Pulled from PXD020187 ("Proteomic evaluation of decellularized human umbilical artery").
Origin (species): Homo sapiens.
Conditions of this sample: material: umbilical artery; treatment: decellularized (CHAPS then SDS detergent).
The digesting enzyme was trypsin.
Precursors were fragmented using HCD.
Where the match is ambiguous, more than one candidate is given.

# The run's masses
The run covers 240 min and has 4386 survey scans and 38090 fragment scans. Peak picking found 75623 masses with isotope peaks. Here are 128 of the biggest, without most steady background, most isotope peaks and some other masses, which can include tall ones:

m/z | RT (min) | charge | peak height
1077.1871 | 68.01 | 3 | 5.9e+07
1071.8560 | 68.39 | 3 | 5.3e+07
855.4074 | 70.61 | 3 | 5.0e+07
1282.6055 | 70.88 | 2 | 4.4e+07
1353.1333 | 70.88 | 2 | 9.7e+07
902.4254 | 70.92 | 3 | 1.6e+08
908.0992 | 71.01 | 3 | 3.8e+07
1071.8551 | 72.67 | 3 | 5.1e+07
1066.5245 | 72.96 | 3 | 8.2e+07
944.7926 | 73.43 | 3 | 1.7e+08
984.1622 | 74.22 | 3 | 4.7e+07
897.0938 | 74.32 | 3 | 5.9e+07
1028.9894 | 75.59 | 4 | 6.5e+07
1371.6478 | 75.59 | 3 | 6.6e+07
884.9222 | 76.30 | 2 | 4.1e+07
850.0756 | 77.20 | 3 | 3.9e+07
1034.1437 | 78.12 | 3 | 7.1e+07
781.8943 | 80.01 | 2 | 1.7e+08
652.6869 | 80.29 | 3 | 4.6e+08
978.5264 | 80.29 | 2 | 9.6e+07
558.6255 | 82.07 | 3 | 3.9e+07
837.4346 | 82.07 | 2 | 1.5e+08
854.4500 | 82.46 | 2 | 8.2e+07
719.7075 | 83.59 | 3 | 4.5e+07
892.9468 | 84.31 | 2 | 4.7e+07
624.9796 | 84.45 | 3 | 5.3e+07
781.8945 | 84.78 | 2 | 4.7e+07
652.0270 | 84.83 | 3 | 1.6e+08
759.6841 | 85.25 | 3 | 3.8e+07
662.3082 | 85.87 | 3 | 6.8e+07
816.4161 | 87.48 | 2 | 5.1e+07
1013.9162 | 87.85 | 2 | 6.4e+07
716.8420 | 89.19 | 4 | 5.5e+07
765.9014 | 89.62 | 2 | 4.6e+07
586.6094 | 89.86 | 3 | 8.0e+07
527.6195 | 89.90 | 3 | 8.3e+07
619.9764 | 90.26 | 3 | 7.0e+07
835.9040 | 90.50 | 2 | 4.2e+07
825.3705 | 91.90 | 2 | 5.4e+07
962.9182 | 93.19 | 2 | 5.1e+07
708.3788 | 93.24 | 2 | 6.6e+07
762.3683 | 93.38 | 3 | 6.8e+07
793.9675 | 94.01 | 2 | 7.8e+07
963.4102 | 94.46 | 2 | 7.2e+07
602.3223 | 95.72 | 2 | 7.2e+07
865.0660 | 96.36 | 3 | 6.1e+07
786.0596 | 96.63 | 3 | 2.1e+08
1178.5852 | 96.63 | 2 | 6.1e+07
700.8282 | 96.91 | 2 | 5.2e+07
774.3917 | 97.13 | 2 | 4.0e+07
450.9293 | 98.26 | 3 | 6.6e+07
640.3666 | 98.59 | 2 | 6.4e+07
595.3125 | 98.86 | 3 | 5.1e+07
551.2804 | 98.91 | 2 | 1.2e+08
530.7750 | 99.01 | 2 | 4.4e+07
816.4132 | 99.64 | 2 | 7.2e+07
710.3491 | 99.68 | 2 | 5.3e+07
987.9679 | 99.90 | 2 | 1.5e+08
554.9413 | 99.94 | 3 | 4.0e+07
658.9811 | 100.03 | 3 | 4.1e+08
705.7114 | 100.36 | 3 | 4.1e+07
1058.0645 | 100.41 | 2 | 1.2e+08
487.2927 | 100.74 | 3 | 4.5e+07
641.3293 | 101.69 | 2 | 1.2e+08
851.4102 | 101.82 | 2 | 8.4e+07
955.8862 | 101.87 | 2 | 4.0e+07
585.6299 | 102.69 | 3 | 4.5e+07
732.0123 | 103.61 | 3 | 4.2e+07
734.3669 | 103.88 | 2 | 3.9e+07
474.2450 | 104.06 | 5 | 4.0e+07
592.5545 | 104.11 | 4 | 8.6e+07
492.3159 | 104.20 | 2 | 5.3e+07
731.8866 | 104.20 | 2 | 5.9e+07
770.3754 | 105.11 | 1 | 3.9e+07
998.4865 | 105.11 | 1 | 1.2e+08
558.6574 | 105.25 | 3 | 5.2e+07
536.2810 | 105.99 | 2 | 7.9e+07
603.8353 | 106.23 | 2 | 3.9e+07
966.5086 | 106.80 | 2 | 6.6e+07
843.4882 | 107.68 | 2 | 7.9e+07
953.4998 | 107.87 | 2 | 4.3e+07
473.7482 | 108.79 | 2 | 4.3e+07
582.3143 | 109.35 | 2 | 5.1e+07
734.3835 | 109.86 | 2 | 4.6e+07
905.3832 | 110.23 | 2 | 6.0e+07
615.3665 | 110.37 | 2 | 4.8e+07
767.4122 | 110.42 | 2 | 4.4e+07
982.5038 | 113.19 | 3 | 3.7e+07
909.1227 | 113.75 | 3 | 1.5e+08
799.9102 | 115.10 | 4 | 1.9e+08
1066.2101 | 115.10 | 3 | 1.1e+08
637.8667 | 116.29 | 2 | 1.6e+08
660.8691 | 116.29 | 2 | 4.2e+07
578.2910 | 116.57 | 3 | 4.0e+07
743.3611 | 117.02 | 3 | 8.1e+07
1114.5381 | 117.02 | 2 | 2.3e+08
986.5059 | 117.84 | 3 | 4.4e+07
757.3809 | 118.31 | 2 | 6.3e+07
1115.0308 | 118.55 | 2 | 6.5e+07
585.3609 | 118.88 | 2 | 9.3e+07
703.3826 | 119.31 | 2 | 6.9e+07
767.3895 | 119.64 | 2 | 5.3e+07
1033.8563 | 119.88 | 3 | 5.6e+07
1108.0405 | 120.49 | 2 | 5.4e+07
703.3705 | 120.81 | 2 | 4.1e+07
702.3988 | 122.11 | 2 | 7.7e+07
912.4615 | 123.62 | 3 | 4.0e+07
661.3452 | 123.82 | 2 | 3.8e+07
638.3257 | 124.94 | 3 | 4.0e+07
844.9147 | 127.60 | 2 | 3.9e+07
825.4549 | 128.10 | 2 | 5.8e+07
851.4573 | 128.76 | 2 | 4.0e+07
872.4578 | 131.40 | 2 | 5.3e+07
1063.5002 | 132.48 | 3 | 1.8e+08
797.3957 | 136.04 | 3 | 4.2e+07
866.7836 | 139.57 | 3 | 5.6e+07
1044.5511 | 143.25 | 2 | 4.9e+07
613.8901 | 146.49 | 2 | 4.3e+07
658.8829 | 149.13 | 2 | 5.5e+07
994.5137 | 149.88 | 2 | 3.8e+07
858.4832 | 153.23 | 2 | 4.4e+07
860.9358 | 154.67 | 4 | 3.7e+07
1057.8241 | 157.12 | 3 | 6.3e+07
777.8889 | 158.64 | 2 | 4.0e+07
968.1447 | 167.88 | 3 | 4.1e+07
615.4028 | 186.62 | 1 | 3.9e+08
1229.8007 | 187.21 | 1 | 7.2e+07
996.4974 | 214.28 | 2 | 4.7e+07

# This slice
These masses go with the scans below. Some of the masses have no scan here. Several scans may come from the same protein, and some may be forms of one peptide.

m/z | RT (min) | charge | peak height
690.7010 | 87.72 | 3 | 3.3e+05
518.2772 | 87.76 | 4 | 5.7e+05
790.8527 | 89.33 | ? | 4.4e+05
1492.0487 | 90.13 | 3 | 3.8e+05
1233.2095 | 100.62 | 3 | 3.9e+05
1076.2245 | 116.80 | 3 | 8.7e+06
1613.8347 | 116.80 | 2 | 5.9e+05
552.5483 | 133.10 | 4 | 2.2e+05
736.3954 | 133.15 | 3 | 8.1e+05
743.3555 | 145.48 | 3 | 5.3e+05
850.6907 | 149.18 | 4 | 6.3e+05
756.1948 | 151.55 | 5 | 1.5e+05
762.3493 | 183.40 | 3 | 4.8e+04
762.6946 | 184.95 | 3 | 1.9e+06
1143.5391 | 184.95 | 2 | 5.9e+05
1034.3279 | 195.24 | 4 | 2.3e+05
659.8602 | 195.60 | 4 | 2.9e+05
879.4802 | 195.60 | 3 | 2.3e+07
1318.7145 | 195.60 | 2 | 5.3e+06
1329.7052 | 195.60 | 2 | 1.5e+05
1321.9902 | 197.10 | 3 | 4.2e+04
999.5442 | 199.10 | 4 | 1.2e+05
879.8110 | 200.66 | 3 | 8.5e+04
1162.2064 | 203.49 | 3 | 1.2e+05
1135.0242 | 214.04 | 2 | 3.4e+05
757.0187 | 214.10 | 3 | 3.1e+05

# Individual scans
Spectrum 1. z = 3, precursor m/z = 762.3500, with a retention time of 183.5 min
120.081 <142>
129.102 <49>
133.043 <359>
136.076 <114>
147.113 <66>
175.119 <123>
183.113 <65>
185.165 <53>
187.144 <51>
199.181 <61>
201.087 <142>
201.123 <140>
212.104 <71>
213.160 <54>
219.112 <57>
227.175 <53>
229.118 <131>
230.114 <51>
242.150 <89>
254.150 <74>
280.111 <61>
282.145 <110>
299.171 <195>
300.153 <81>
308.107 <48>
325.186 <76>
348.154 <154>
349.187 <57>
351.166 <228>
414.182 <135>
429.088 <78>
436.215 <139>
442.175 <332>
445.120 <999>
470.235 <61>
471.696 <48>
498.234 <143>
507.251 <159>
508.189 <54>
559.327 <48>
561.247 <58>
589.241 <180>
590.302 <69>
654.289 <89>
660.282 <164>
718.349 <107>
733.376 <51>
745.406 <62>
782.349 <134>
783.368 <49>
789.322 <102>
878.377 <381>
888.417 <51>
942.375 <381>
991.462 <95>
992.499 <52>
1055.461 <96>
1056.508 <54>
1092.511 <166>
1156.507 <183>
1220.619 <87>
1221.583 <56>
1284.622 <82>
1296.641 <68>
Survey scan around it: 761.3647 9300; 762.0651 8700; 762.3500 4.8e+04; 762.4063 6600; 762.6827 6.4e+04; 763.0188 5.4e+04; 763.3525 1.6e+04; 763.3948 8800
Fragment assignments: y1 +R 175.119 | y3 +SS 349.187 | y4 +S 436.215 | y5 +A 507.251 | y6 +M(ox) 654.289 | y7 +Q 782.349 | y8 +C(cam) 942.375 | y8++ 471.696 | y9 +I 1055.461 | y10 +T 1156.507 | b3 +(pyro)-QGL 282.145 | b4 +C(cam) 442.175 | b5 +F 589.241 | b6 +A 660.282 | b7 +E 789.322 | y7-CH4SO 718.349 | y8-CH4SO 878.377 | y9-CH4SO 991.462 | y10-CH4SO 1092.511 | a3 254.150 | a4 414.182 | a5 561.247 | internal AEV 300.153 | internal FAE 348.154 | internal C(cam)FAE 508.189 | immonium F 120.081 | immonium C(cam) 133.043
Leading candidate: (pyro)-QGLC(cam)FAEVLQTIC(cam)QM(ox)ASSSR
Conf.: very strong
Source protein: Fibrillin-2 (FBN2, P35556)

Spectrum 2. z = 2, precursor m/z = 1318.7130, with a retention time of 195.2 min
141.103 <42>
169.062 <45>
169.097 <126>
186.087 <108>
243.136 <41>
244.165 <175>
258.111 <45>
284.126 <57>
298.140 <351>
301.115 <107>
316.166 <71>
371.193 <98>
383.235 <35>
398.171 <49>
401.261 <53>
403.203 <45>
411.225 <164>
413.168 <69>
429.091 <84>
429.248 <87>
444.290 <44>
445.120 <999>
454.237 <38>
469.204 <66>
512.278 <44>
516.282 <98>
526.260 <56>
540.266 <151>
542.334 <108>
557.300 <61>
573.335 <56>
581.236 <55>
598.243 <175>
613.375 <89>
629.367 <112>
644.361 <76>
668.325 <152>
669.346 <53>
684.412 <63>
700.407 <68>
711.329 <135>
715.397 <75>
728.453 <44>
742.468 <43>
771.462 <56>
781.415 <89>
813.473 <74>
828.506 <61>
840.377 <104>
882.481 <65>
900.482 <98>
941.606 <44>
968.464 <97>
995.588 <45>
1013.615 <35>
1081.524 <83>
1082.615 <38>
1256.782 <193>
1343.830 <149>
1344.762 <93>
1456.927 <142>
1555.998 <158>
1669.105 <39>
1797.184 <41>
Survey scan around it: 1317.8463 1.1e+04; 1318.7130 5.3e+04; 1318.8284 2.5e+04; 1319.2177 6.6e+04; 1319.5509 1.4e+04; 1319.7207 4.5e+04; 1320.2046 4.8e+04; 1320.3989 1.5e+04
Fragment assignments: y2 +PK 244.165 | y4 +SL 444.290 | y5 +E 573.335 | y6 +A 644.361 | y7 +A 715.397 | y8 +L 828.506 | b2 +NA 186.087 | b3 +D 301.115 | b4 +P 398.171 | b5 +A 469.204 | b6 +E 598.243 | b7 +L 711.329 | b8 +E 840.377 | b9 +Q 968.464 | b10 +I 1081.524 | b2-NH3 169.062 | b6-NH3 581.236 | internal ADP 284.126 | internal PAE 298.140 | internal PAF 316.166 | internal LEQ 371.193 | internal SPAF 403.203 | internal PAEL 411.225 | internal DPAE 413.168 | internal PAFI 429.248 | internal PAELE 540.266 | internal PAFIL 542.334 | internal PAFILA 613.375 | internal PAELEQ 668.325
Leading candidate: NADPAELEQIVLSPAFILAAESLPK
Conf.: very strong
Source protein: Collagen alpha-3(VI) chain (COL6A3, P12111)

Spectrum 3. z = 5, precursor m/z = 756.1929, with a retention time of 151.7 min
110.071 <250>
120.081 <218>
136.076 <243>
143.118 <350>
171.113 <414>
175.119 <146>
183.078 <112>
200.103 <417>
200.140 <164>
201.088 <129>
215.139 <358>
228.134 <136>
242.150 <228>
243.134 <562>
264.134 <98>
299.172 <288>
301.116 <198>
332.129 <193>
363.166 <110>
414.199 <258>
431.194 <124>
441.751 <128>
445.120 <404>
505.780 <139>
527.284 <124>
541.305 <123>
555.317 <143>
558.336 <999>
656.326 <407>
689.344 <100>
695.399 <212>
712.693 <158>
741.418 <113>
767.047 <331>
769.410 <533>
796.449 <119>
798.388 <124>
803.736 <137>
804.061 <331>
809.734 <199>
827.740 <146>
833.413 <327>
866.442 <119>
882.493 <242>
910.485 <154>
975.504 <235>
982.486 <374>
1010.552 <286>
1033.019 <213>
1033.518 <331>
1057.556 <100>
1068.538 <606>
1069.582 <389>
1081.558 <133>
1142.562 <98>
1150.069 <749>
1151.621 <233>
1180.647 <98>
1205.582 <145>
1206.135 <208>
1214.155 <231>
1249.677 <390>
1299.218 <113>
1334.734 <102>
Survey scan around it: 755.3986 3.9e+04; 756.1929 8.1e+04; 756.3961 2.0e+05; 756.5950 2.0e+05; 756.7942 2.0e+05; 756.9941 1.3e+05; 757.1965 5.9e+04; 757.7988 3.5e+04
Fragment assignments: y1 +R 175.119 | y4 +PTK(cam) 558.336 | y5 +H 695.399 | y6 +T 796.449 | y7 +N 910.485 | y8 +F 1057.556 | y15++ 975.504 | y16++ +D 1033.019 | y17++ +A 1068.538 | y17+++ 712.693 | y18++ +Y 1150.069 | y18+++ 767.047 | y19+++ +Q 809.734 | y20+++ +A 833.413 | y21+++ +V 866.442 | b2 +LE 243.134 | b6 656.326 | b7 +L 769.410 | b8 +I 882.493 | b9 +Q 1010.552 | y19-NH3++ 1205.582 | a2 215.139 | a7 741.418 | internal IG-CO 143.118 | internal IG 171.113 | internal AQ 200.103 | internal QV-CO 200.140 | internal QV 228.134 | internal IQ 242.150 | internal IGQ 299.172 | internal GQD 301.116 | internal AQY 363.166 | internal IGQD 414.199 | immonium H 110.071 | immonium F 120.081 | immonium Y 136.076 | y16++ iso1 1033.518
Leading candidate: LEIGQDLIQVAVAQYADTVRPEFYFNTHPTK(cam)R
Conf.: moderate
Source protein: Collagen alpha-3(VI) chain (COL6A3, P12111), if the peptide is right

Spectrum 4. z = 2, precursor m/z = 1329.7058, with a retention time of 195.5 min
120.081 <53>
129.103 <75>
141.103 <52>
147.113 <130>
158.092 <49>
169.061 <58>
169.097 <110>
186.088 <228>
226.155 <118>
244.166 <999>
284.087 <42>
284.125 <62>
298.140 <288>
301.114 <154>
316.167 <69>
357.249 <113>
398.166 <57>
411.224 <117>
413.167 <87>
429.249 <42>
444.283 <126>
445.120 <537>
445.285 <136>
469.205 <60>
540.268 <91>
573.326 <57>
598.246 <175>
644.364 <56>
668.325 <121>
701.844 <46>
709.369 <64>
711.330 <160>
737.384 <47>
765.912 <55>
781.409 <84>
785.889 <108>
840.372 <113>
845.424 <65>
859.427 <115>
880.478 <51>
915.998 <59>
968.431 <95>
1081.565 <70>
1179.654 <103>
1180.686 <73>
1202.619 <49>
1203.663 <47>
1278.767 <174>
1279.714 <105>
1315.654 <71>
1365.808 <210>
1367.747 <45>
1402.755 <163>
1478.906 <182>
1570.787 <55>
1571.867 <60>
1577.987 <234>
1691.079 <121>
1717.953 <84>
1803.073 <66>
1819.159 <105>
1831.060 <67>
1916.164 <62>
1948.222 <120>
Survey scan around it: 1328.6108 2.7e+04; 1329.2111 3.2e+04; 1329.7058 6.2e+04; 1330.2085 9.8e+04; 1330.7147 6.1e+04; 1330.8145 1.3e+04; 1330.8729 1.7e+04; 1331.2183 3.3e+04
Fragment assignments: none made
Leading candidate: unassigned

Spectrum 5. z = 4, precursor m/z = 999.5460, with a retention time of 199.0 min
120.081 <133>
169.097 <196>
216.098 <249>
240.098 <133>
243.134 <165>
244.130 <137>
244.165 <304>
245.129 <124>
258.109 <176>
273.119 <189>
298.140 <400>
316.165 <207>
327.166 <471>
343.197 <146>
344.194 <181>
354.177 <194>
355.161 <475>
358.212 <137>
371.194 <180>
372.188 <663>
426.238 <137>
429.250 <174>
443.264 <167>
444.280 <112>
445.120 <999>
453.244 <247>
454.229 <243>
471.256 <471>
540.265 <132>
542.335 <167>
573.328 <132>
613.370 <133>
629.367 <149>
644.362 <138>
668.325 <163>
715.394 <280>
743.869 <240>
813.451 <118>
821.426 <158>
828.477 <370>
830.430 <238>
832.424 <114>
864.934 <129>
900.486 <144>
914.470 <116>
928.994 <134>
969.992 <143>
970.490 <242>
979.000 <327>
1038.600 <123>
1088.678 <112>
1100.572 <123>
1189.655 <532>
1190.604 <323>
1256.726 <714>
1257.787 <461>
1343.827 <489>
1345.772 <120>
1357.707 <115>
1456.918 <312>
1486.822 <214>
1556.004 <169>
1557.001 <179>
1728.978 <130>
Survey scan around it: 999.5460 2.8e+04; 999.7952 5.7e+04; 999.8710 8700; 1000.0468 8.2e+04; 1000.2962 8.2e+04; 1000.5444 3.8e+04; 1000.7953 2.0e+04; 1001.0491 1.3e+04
Fragment assignments: y2 +PK 244.165 | y4 +SL 444.280 | y5 +E 573.328 | y6 +A 644.362 | y12 1256.726 | b2 +QS 216.098 | b3 +G 273.119 | b4 +V 372.188 | b5 +V 471.256 | b8 +PFI 828.477 | b15++ 830.430 | b17++ +PA 914.470 | b18++ +E 979.000 | b4-H2O 354.177 | b4-NH3 355.161 | b5-H2O 453.244 | b5-NH3 454.229 | b15-H2O++ 821.426 | b18-H2O++ 969.992 | b18-NH3++ 970.490 | a3 245.129 | a4 344.194 | a5 443.264 | internal PA 169.097 | internal EQ-H2O 240.098 | internal EL 243.134 | internal SGV 244.130 | internal EQ 258.109 | internal PAE 298.140 | internal PAF 316.165 | internal SGVV 343.197 | internal PFI 358.212 | internal LEQ 371.194 | internal PAFI 429.250 | internal PAELE 540.265 | internal PAFIL 542.335 | internal PAFILA 613.370 | internal PAELEQ 668.325 | immonium F 120.081
Leading candidate: QSGVVPFIFQAK(cam)NADPAELEQIVLSPAFILAAESLPK
Conf.: very weak
Source protein: Collagen alpha-3(VI) chain (COL6A3, P12111), if the peptide is right

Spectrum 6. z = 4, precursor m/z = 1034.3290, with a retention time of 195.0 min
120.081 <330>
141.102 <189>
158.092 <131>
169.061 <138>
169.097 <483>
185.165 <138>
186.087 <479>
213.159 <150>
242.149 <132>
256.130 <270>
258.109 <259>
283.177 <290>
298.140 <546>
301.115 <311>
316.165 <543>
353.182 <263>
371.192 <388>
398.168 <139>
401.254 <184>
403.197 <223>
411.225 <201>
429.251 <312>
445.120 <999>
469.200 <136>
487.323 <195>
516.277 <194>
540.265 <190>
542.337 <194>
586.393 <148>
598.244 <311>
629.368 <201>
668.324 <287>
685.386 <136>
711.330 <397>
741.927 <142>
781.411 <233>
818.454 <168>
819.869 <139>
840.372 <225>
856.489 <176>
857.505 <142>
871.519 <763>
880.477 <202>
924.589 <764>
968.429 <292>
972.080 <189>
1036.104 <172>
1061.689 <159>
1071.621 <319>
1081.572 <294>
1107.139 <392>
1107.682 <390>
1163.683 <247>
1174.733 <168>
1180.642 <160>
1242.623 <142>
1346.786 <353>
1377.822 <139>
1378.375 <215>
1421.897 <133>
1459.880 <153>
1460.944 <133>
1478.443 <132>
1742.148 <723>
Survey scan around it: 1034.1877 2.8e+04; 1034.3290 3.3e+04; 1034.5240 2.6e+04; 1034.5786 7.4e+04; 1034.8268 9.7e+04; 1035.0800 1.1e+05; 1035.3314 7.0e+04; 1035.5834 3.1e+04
Relative to scan 2, this peptide measures about 1497.88 Da heavier. Recurring here: scan 2's b2, b3, b4, b5, b6, b7 and b8.
Fragment assignments: y4 487.323 | y5 +V 586.393 | y8 +PQI 924.589 | y10 +LH 1174.733 | y12 +GD 1346.786 | y13 +I 1459.880 | y15++ +PK(cam) 871.519 | y18++ +ESL 1036.104 | y19++ +A 1071.621 | y20++ +A 1107.139 | y21++ +L 1163.683 | y25++ 1377.822 | b2 +NA 186.087 | b3 +D 301.115 | b4 +P 398.168 | b5 +A 469.200 | b6 +E 598.244 | b7 +L 711.330 | b8 +E 840.372 | b9 +Q 968.429 | b2-NH3 169.061 | a2 158.092 | internal SPA 256.130 | internal PAE 298.140 | internal PAF 316.165 | internal LEQ-H2O 353.182 | internal LEQ 371.192 | internal SPAF 403.197 | internal PAEL 411.225 | internal PAFI 429.251 | internal PAELE 540.265 | internal PAFIL 542.337 | internal PAELEQ 668.324 | immonium F 120.081
Leading candidate: NADPAELEQIVLSPAFILAAESLPK(cam)IGDLHPQIVNLLK
Conf.: moderate
Source protein: Collagen alpha-3(VI) chain (COL6A3, P12111), if the peptide is right

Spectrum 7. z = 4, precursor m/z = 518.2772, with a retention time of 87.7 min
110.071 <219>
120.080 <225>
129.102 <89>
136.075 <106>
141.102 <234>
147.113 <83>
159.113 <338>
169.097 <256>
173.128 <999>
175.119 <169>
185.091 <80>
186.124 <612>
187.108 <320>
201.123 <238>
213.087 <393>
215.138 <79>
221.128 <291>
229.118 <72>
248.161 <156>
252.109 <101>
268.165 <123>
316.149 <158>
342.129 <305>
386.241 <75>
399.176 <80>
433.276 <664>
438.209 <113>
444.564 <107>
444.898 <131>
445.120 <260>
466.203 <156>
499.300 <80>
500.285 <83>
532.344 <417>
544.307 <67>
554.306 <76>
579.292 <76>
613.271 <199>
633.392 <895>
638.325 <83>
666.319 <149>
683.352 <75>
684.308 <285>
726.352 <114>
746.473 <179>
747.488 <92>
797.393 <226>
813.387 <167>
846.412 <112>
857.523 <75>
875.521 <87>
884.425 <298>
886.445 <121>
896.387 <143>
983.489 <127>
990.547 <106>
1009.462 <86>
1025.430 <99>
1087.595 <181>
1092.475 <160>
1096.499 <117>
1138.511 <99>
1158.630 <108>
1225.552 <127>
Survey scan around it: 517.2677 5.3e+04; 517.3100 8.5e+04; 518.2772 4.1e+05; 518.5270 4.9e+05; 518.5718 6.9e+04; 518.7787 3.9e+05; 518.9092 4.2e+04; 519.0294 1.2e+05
Fragment assignments: y1 +K 147.113 | y2 +T 248.161 | y3 +K(cam) 433.276 | y4 +V 532.344 | y5 +T 633.392 | y6 +L 746.473 | y7 +E 875.521 | y8 +D 990.547 | y9 +P 1087.595 | y9++ 544.307 | y10 +A 1158.630 | b2 +VS 187.108 | b9 983.489 | y1-H2O 129.102 | b2-H2O 169.097 | a2 159.113 | internal SLD 316.149 | internal PDE 342.129 | internal TVK(cam) 386.241 | internal NHF 399.176 | internal DVNH 466.203 | immonium H 110.071 | immonium F 120.080 | y6 iso1 747.488
Leading candidate: VSLDVNHFAPDELTVK(cam)TK
Conf.: strong
Source protein: Heat shock protein beta-1 (HSPB1, P04792)

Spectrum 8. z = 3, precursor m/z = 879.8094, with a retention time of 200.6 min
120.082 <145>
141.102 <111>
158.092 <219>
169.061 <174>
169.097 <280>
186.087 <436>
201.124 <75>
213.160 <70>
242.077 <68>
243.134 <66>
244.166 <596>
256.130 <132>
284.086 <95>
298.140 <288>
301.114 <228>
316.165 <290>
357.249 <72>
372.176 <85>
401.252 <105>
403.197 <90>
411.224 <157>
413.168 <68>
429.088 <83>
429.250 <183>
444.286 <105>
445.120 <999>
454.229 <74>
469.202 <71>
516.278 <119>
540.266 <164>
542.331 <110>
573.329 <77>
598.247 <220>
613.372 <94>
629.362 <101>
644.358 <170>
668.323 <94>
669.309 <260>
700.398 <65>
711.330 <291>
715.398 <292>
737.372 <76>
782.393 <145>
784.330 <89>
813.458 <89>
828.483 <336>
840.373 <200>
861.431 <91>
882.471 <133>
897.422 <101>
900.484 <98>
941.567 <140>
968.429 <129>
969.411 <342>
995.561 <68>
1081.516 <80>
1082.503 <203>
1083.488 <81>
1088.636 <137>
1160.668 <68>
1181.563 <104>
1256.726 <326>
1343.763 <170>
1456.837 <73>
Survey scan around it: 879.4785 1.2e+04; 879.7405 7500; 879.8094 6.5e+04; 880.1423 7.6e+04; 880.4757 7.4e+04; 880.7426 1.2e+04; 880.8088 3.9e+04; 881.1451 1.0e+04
Fragment assignments: y2 +PK 244.166 | y3 +L 357.249 | y4 +S 444.286 | y5 +E 573.329 | y6 +A 644.358 | y7 +A 715.398 | y8 +L 828.483 | y9 +I 941.567 | y10 +F 1088.636 | y12 +PA 1256.726 | y13 +S 1343.763 | y14 +L 1456.837 | b2 +NA 186.087 | b3 +D 301.114 | b5 +PA 469.202 | b6 +E 598.247 | b7 +L 711.330 | b8 +E 840.373 | b9 +Q 968.429 | b10 +I 1081.516 | b2-NH3 169.061 | b3-NH3 284.086 | a2 158.092 | internal PA-CO 141.102 | internal PA 169.097 | internal LS 201.124 | internal IV 213.160 | internal EL 243.134 | internal SPA 256.130 | internal PAE 298.140 | internal PAF 316.165 | internal ELE 372.176 | internal SPAF 403.197 | internal PAEL 411.224 | internal DPAE 413.168 | internal PAFI 429.250 | internal PAELE 540.266 | internal PAFIL 542.331 | internal PAFILA 613.372 | internal PAELEQ 668.323 | immonium F 120.082 | b10 iso1 1082.503
Leading candidate: NADPAELEQIVLSPAFILAAESLPK picked at isotope +1
Conf.: weak
Alternative assignments: NADPAELEQ(deam)IVLSPAFILAAESLPK (very weak)
Source protein: Collagen alpha-3(VI) chain (COL6A3, P12111)

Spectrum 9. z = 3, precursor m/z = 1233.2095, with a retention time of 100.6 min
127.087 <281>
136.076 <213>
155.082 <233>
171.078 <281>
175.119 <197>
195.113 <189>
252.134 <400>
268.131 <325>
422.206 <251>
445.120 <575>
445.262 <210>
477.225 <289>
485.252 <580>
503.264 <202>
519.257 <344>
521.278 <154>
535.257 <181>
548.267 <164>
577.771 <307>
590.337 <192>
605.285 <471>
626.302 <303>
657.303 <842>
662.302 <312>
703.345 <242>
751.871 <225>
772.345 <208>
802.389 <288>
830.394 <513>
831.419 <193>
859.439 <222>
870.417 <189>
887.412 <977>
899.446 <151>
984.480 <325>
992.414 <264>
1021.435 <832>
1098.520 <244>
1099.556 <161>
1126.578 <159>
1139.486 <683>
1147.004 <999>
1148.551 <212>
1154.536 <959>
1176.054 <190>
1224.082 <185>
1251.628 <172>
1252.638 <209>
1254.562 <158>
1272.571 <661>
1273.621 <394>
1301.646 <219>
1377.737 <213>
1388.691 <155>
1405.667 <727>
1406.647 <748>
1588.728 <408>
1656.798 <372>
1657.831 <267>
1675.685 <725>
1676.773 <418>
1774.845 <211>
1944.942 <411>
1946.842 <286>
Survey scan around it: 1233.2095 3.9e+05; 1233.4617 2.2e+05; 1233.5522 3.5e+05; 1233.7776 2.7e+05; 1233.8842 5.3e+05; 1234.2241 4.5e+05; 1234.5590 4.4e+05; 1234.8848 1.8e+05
Fragment assignments: y1 +R 175.119 | y3 +FY 485.252 | y5 +GD 657.303 | y6 +D 772.345 | y8 +GY 992.414 | y9 +F 1139.486 | y15 1675.685 | y19++ 1021.435 | y22++ +PPG 1147.004 | y25++ +PPG 1272.571 | b2 +GP 155.082 | b5 +QGH 477.225 | b6 +Q 605.285 | b7 +G 662.302 | b9 +PA 830.394 | b10 +G 887.412 | b11 +P 984.480 | b13 +P(ox)G 1154.536 | b13++ 577.771 | b14++ +P 626.302 | b16 +PG 1405.667 | b16++ 703.345 | b17++ +P 751.871 | b19 +PG 1656.798 | a2 127.087 | a9 802.389 | internal P(ox)G 171.078 | internal PP 195.113 | internal GPP 252.134 | internal GPP(ox) 268.131 | internal P(ox)GPPG 422.206 | internal PPGPPG 503.264 | internal PP(ox)GPPG 519.257 | internal PGPP(ox)GV 521.278 | internal PQGHQ 548.267 | immonium Y 136.076 | b16 iso1 1406.647
Leading candidate: GPQGHQGPAGPP(ox)GPPGPPGPP(ox)GVSGGGYDFGYDGDFYR
Conf.: very weak
Source protein: Collagen alpha-2(I) chain (COL1A2, P08123), if the peptide is right

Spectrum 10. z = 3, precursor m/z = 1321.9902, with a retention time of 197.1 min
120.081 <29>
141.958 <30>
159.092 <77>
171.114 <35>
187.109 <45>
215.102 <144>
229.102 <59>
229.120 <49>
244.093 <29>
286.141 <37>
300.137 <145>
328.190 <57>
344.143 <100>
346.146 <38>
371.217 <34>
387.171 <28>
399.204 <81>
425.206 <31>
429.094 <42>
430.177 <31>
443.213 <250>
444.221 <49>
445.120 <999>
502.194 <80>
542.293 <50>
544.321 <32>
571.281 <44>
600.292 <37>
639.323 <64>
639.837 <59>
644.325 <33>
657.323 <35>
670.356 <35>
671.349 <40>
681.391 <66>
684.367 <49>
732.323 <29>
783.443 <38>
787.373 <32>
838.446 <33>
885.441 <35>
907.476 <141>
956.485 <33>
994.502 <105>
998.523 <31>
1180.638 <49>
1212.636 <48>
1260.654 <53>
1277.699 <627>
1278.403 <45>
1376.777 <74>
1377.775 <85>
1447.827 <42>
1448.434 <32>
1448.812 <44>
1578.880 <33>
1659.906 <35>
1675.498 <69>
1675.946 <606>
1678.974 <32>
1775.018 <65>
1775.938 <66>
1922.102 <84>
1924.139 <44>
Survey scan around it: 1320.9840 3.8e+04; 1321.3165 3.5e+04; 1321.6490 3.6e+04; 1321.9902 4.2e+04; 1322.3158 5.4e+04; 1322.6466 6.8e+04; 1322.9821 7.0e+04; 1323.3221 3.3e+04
Fragment assignments: y4 544.321 | y5 +H 681.391 | y7 +PE 907.476 | y8 +S 994.502 | y9 +W 1180.638 | y10 +P 1277.699 | y10++ 639.323 | y14++ 838.446 | b2 +VD 215.102 | b3 +L 328.190 | b4 +D 443.213 | b5 +V 542.293 | b7 +AG 670.356 | b8 +L 783.443 | b11 +ENW 1212.636 | y2-NH3 286.141 | y10-NH3 1260.654 | b4-H2O 425.206 | a2 187.109 | internal PMA 300.137 | internal DLD 344.143 | internal DMV 346.146 | internal WAE 387.171 | internal VPMA 399.204 | internal ENW 430.177 | internal WAED 502.194 | immonium F 120.081 | immonium W 159.092 | b4 iso1 444.221
Leading candidate: VDLDVAGLENWVWAEDMVFVPMAVPWSPEHQLQR
Conf.: strong
Source protein: Amine oxidase [copper-containing] 3 (AOC3, Q16853)

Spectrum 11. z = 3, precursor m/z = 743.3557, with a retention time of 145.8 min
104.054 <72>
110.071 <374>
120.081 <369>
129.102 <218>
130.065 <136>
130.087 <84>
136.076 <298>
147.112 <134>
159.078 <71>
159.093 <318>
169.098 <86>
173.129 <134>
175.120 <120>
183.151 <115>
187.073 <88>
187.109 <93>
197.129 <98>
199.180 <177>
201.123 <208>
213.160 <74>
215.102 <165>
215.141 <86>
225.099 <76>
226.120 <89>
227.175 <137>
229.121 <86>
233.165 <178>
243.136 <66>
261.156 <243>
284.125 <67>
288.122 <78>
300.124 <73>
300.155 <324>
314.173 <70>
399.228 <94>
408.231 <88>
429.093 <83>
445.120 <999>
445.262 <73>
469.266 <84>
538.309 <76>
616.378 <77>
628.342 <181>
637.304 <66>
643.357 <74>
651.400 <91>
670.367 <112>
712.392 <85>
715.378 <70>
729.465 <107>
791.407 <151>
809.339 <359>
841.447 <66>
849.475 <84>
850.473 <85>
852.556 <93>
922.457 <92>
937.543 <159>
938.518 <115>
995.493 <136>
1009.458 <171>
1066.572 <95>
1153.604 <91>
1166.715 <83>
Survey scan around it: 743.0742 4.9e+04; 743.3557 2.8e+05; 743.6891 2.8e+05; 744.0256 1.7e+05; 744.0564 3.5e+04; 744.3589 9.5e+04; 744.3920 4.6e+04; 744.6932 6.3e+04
Fragment assignments: y1 +K 147.112 | y2 +N 261.156 | y3 +F 408.231 | y5 +DN 637.304 | y7 +GD 809.339 | y8 +I 922.457 | y9 +S 1009.458 | b2 +AD 187.073 | b3 +I 300.155 | b4 +V 399.228 | y1-H2O 129.102 | y1-NH3 130.087 | a2 159.078 | internal TDA 288.122 | immonium F 120.081 | immonium W 159.093
Leading candidate: ADIVFLTDASWSIGDDNFNK
Conf.: very strong
Source protein: Collagen alpha-1(XII) chain (COL12A1, Q99715)

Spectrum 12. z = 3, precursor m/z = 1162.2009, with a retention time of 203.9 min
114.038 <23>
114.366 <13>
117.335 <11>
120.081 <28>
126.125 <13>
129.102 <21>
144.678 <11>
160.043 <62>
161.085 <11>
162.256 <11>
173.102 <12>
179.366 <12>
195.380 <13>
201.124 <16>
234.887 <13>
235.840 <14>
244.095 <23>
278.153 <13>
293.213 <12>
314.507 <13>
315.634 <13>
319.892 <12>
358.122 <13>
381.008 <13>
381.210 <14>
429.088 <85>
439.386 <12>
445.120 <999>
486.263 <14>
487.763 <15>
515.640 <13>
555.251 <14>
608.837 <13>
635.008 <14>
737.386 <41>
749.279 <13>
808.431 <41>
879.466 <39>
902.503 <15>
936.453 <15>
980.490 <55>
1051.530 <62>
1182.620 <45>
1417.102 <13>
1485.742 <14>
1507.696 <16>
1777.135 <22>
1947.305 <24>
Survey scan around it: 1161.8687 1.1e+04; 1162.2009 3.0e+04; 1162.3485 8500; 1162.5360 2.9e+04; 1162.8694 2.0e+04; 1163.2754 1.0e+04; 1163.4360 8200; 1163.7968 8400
Fragment assignments: none made
Leading candidate: unknown

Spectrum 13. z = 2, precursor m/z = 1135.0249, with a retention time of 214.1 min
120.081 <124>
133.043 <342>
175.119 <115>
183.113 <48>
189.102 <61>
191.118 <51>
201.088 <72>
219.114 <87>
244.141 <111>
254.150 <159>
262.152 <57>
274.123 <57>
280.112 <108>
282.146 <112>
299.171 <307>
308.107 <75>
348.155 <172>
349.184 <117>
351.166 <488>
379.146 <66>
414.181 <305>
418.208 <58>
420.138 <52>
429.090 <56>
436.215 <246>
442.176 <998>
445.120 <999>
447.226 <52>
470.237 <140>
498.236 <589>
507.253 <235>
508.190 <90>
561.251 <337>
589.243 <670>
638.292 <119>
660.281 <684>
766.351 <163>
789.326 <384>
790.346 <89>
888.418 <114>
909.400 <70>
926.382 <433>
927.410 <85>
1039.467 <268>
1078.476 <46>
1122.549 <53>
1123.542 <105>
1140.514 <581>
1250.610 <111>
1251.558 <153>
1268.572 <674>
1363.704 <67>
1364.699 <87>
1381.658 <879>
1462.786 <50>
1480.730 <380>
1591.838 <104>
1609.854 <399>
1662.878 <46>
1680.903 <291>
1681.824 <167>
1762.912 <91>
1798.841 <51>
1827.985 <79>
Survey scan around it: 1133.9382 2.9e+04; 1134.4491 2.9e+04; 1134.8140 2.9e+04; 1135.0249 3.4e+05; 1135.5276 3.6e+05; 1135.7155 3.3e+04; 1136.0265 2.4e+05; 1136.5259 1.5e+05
Relative to scan 1, this peptide measures about 15.99 Da lighter. Shared peaks include scan 1's b4, b5, b6, b7, y1, y3, y4 and y5. Shifted by that mass: scan 1's y6 to 638.292, y7 to 766.351, y8 to 926.382, y9 to 1039.467, y10 to 1140.514.
Fragment assignments: y1 +R 175.119 | y2 +S 262.152 | y3 +S 349.184 | y4 +S 436.215 | y5 +A 507.253 | y6 +M 638.292 | y7 +Q 766.351 | y8 +C(cam) 926.382 | y9 +I 1039.467 | y10 +T 1140.514 | y11 +Q 1268.572 | y12 +L 1381.658 | y13 +V 1480.730 | b3 +(pyro)-QGL 282.146 | b4 +C(cam) 442.176 | b5 +F 589.243 | b6 +A 660.281 | b7 +E 789.326 | y2-H2O 244.141 | y4-H2O 418.208 | a3 254.150 | a4 414.181 | a5 561.251 | internal FA-CO 191.118 | internal AE 201.088 | internal FA 219.114 | internal LC(cam) 274.123 | internal C(cam)F-CO 280.112 | internal C(cam)F 308.107 | internal FAE 348.155 | internal C(cam)FA 379.146 | internal C(cam)QM 420.138 | internal FAEV 447.226 | internal C(cam)FAE 508.190 | immonium F 120.081 | immonium C(cam) 133.043
Leading candidate: (pyro)-QGLC(cam)FAEVLQTIC(cam)QMASSSR
Conf.: very strong
Source protein: Fibrillin-2 (FBN2, P35556)

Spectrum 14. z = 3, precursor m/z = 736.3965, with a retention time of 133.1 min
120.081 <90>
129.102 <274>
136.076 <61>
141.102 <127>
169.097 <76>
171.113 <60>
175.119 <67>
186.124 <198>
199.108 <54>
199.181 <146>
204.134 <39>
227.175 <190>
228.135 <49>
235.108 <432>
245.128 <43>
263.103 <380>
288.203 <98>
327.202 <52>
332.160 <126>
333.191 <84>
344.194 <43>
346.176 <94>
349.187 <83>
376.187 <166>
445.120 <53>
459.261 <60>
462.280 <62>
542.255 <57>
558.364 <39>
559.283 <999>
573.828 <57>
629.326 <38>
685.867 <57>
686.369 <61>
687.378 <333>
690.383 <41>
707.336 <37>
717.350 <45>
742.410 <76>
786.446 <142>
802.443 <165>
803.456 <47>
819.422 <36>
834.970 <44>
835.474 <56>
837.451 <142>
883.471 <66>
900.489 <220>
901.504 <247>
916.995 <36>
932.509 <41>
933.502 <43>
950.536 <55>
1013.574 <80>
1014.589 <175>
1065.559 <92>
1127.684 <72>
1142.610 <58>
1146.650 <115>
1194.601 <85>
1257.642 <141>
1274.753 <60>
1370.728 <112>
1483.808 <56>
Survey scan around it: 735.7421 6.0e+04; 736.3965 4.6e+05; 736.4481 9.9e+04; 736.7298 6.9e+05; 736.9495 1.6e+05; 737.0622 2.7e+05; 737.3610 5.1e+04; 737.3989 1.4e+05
Fragment assignments: y1 +R 175.119 | y3 +GT 333.191 | y5 +PE 559.283 | y6 +K 687.378 | y6++ 344.194 | y7 +V 786.446 | y8 +N 900.489 | y9 +L 1013.574 | y10 +E 1142.610 | y11 +D 1257.642 | y11++ 629.326 | y12 +I 1370.728 | y12++ 685.867 | y13 +I 1483.808 | y13++ 742.410 | y14++ +K(cam) 834.970 | b2 +DF 263.103 | b3 +L 376.187 | b6 +YK(cam)I 837.451 | b7 +I 950.536 | b8 +D 1065.559 | b9 +E 1194.601 | y5-NH3 542.255 | y8-NH3 883.471 | b5-NH3 707.336 | b7-NH3 933.502 | a2 235.108 | internal II-CO 199.181 | internal II 227.175 | internal LN 228.135 | internal LNV 327.202 | internal YK(cam) 349.187 | immonium F 120.081 | immonium Y 136.076 | y12++ iso1 686.369 | y14++ iso1 835.474 | y8 iso1 901.504
Leading candidate: DFLYK(cam)IIDELNVKPEGTR
Conf.: strong
Source protein: Collagen alpha-3(VI) chain (COL6A3, P12111)

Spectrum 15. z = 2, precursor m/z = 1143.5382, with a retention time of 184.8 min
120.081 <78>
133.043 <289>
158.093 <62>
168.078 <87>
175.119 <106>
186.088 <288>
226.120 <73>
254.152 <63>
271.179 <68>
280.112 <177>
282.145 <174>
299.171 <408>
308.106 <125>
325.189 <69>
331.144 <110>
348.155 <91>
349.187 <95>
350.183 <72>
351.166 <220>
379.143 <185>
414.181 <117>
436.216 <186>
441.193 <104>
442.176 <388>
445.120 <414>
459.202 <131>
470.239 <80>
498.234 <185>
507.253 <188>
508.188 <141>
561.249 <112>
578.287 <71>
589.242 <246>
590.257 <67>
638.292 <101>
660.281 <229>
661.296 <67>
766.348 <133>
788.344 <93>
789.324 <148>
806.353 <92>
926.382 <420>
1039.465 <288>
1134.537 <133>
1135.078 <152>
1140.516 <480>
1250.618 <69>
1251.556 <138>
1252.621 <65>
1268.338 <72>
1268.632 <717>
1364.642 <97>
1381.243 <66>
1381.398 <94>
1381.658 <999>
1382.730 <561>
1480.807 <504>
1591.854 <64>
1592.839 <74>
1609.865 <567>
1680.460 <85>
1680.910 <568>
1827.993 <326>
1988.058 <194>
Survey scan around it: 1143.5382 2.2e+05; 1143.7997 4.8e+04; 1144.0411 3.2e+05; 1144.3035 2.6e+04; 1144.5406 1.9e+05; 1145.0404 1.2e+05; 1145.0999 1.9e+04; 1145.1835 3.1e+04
Compared with scan 13, this peptide measures about 17.03 Da heavier. Recurring here: that scan's y4, y5, y6, y7, y8, y9, y10 and y12. Moved by the same mass: that scan's b3 to 299.171, b4 to 459.202, b7 to 806.353.
Fragment assignments: y1 +R 175.119 | y3 +SS 349.187 | y4 +S 436.216 | y5 +A 507.253 | y6 +M 638.292 | y7 +Q 766.348 | y8 +C(cam) 926.382 | y9 +I 1039.465 | y10 +T 1140.516 | y12 +LQ 1381.658 | b2 +QG 186.088 | b3 +L 299.171 | b4 +C(cam) 459.202 | b7 +FAE 806.353 | y11-NH3 1251.556 | y12-NH3 1364.642 | b2-H2O 168.078 | b3-NH3 282.145 | b4-H2O 441.193 | b4-NH3 442.176 | b5-NH3 589.242 | b6-NH3 660.281 | b7-H2O 788.344 | b7-NH3 789.324 | a2 158.093 | a3 271.179 | precursor-H2O++ 1134.537 | internal C(cam)F-CO 280.112 | internal C(cam)F 308.106 | internal GLC(cam) 331.144 | internal FAE 348.155 | internal C(cam)FA 379.143 | internal C(cam)FAE 508.188 | immonium F 120.081 | immonium C(cam) 133.043 | b6-NH3 iso1 661.296
Leading candidate: QGLC(cam)FAEVLQTIC(cam)QMASSSR
Conf.: very strong
Source protein: Fibrillin-2 (FBN2, P35556)

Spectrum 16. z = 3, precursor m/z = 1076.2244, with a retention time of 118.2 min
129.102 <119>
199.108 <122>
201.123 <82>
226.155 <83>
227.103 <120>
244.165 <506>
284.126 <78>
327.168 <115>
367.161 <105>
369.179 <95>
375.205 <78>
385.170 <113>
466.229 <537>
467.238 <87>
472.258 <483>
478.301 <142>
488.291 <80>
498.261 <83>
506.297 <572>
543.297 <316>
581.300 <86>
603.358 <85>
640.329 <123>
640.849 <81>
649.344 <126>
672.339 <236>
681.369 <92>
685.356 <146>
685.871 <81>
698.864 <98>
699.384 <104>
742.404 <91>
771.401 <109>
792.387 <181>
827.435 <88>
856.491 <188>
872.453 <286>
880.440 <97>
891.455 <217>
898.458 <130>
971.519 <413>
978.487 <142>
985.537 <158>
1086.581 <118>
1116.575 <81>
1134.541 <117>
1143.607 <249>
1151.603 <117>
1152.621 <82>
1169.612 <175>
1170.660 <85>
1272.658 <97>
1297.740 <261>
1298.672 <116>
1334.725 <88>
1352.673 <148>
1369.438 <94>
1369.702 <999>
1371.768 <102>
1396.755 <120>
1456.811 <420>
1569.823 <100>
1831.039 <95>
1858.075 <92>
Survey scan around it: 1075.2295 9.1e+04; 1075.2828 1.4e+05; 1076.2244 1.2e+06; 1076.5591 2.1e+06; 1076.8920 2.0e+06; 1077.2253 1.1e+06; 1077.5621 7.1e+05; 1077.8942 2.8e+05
Fragment assignments: y2 +PK 244.165 | y3 +M 375.205 | y4 +P 472.258 | y5 +A 543.297 | y6 +E 672.339 | y7 +V 771.401 | y8 +T 872.453 | y9 +L 985.537 | y10 +T 1086.581 | y11 +G 1143.607 | y12 +E 1272.658 | y13 +P 1369.702 | y13++ 685.356 | y15 +LS 1569.823 | b4 506.297 | b5 +P 603.358 | b8 +PGV 856.491 | b9 +D 971.519 | b11 +PT 1169.612 | b12++ +Q 649.344 | b13 +V 1396.755 | b14++ +S 742.404 | y1-H2O 129.102 | y2-H2O 226.155 | y13-NH3 1352.673 | b4-H2O 488.291 | b11-H2O 1151.603 | b12-H2O++ 640.329 | a4 478.301 | internal PT 199.108 | internal SL 201.123 | internal PE 227.103 | internal PEG 284.126 | internal PTQ 327.168 | internal PGVD 369.179 | internal PEGT 385.170 | internal PPGVD 466.229 | internal PEGTL 498.261 | internal PPGVD iso1 467.238 | b11-H2O iso1 1152.621
Leading candidate: KYTLPPGVDPTQVSSSLSPEGTLTVEAPMPK
Conf.: very strong
Source protein: Heat shock protein beta-1 (HSPB1, P04792)

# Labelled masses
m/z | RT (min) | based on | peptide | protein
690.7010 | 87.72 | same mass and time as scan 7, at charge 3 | VSLDVNHFAPDELTVK(cam)TK | HSPB1
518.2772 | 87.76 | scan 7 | VSLDVNHFAPDELTVK(cam)TK | HSPB1
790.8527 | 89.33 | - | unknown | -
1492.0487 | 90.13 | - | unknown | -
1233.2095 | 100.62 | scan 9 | GPQGHQGPAGPP(ox)GPPGPPGPP(ox)GVSGGGYDFGYDGDFYR (only a guess) | COL1A2, if the peptide is right
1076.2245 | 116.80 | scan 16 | KYTLPPGVDPTQVSSSLSPEGTLTVEAPMPK | HSPB1
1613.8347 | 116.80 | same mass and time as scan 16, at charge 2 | KYTLPPGVDPTQVSSSLSPEGTLTVEAPMPK | HSPB1
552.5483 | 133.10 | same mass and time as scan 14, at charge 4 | DFLYK(cam)IIDELNVKPEGTR | COL6A3
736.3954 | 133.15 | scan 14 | DFLYK(cam)IIDELNVKPEGTR | COL6A3
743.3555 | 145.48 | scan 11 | ADIVFLTDASWSIGDDNFNK | COL12A1
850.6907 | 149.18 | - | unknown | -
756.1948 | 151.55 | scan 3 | LEIGQDLIQVAVAQYADTVRPEFYFNTHPTK(cam)R (uncertain) | COL6A3, if the peptide is right
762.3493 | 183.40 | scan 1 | (pyro)-QGLC(cam)FAEVLQTIC(cam)QM(ox)ASSSR | FBN2
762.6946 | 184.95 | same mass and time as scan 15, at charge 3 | QGLC(cam)FAEVLQTIC(cam)QMASSSR | FBN2
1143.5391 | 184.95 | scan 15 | QGLC(cam)FAEVLQTIC(cam)QMASSSR | FBN2
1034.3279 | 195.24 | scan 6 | NADPAELEQIVLSPAFILAAESLPK(cam)IGDLHPQIVNLLK (uncertain) | COL6A3, if the peptide is right
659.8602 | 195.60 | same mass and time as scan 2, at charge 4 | NADPAELEQIVLSPAFILAAESLPK | COL6A3
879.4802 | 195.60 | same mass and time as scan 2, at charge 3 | NADPAELEQIVLSPAFILAAESLPK | COL6A3
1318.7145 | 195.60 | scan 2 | NADPAELEQIVLSPAFILAAESLPK | COL6A3
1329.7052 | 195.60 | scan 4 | unknown | -
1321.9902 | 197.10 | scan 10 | VDLDVAGLENWVWAEDMVFVPMAVPWSPEHQLQR | AOC3
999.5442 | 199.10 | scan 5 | QSGVVPFIFQAK(cam)NADPAELEQIVLSPAFILAAESLPK (only a guess) | COL6A3, if the peptide is right
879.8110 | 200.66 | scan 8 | NADPAELEQIVLSPAFILAAESLPK picked at isotope +1 (uncertain) | COL6A3
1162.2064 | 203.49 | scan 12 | unknown | -
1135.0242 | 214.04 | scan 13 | (pyro)-QGLC(cam)FAEVLQTIC(cam)QMASSSR | FBN2
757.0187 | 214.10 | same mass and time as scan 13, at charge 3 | (pyro)-QGLC(cam)FAEVLQTIC(cam)QMASSSR | FBN2

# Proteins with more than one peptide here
- Scans 2, 8 and 14: 2 peptides of Collagen alpha-3(VI) chain (COL6A3, P12111). These scans cover residues 857-874 and 977-1001 of its 3177 residues. Scans 3, 5 and 6 may belong here too.
- Scans 7 and 16: 2 peptides of Heat shock protein beta-1 (HSPB1, P04792). These scans cover residues 97-114 and 141-171 of its 205 residues.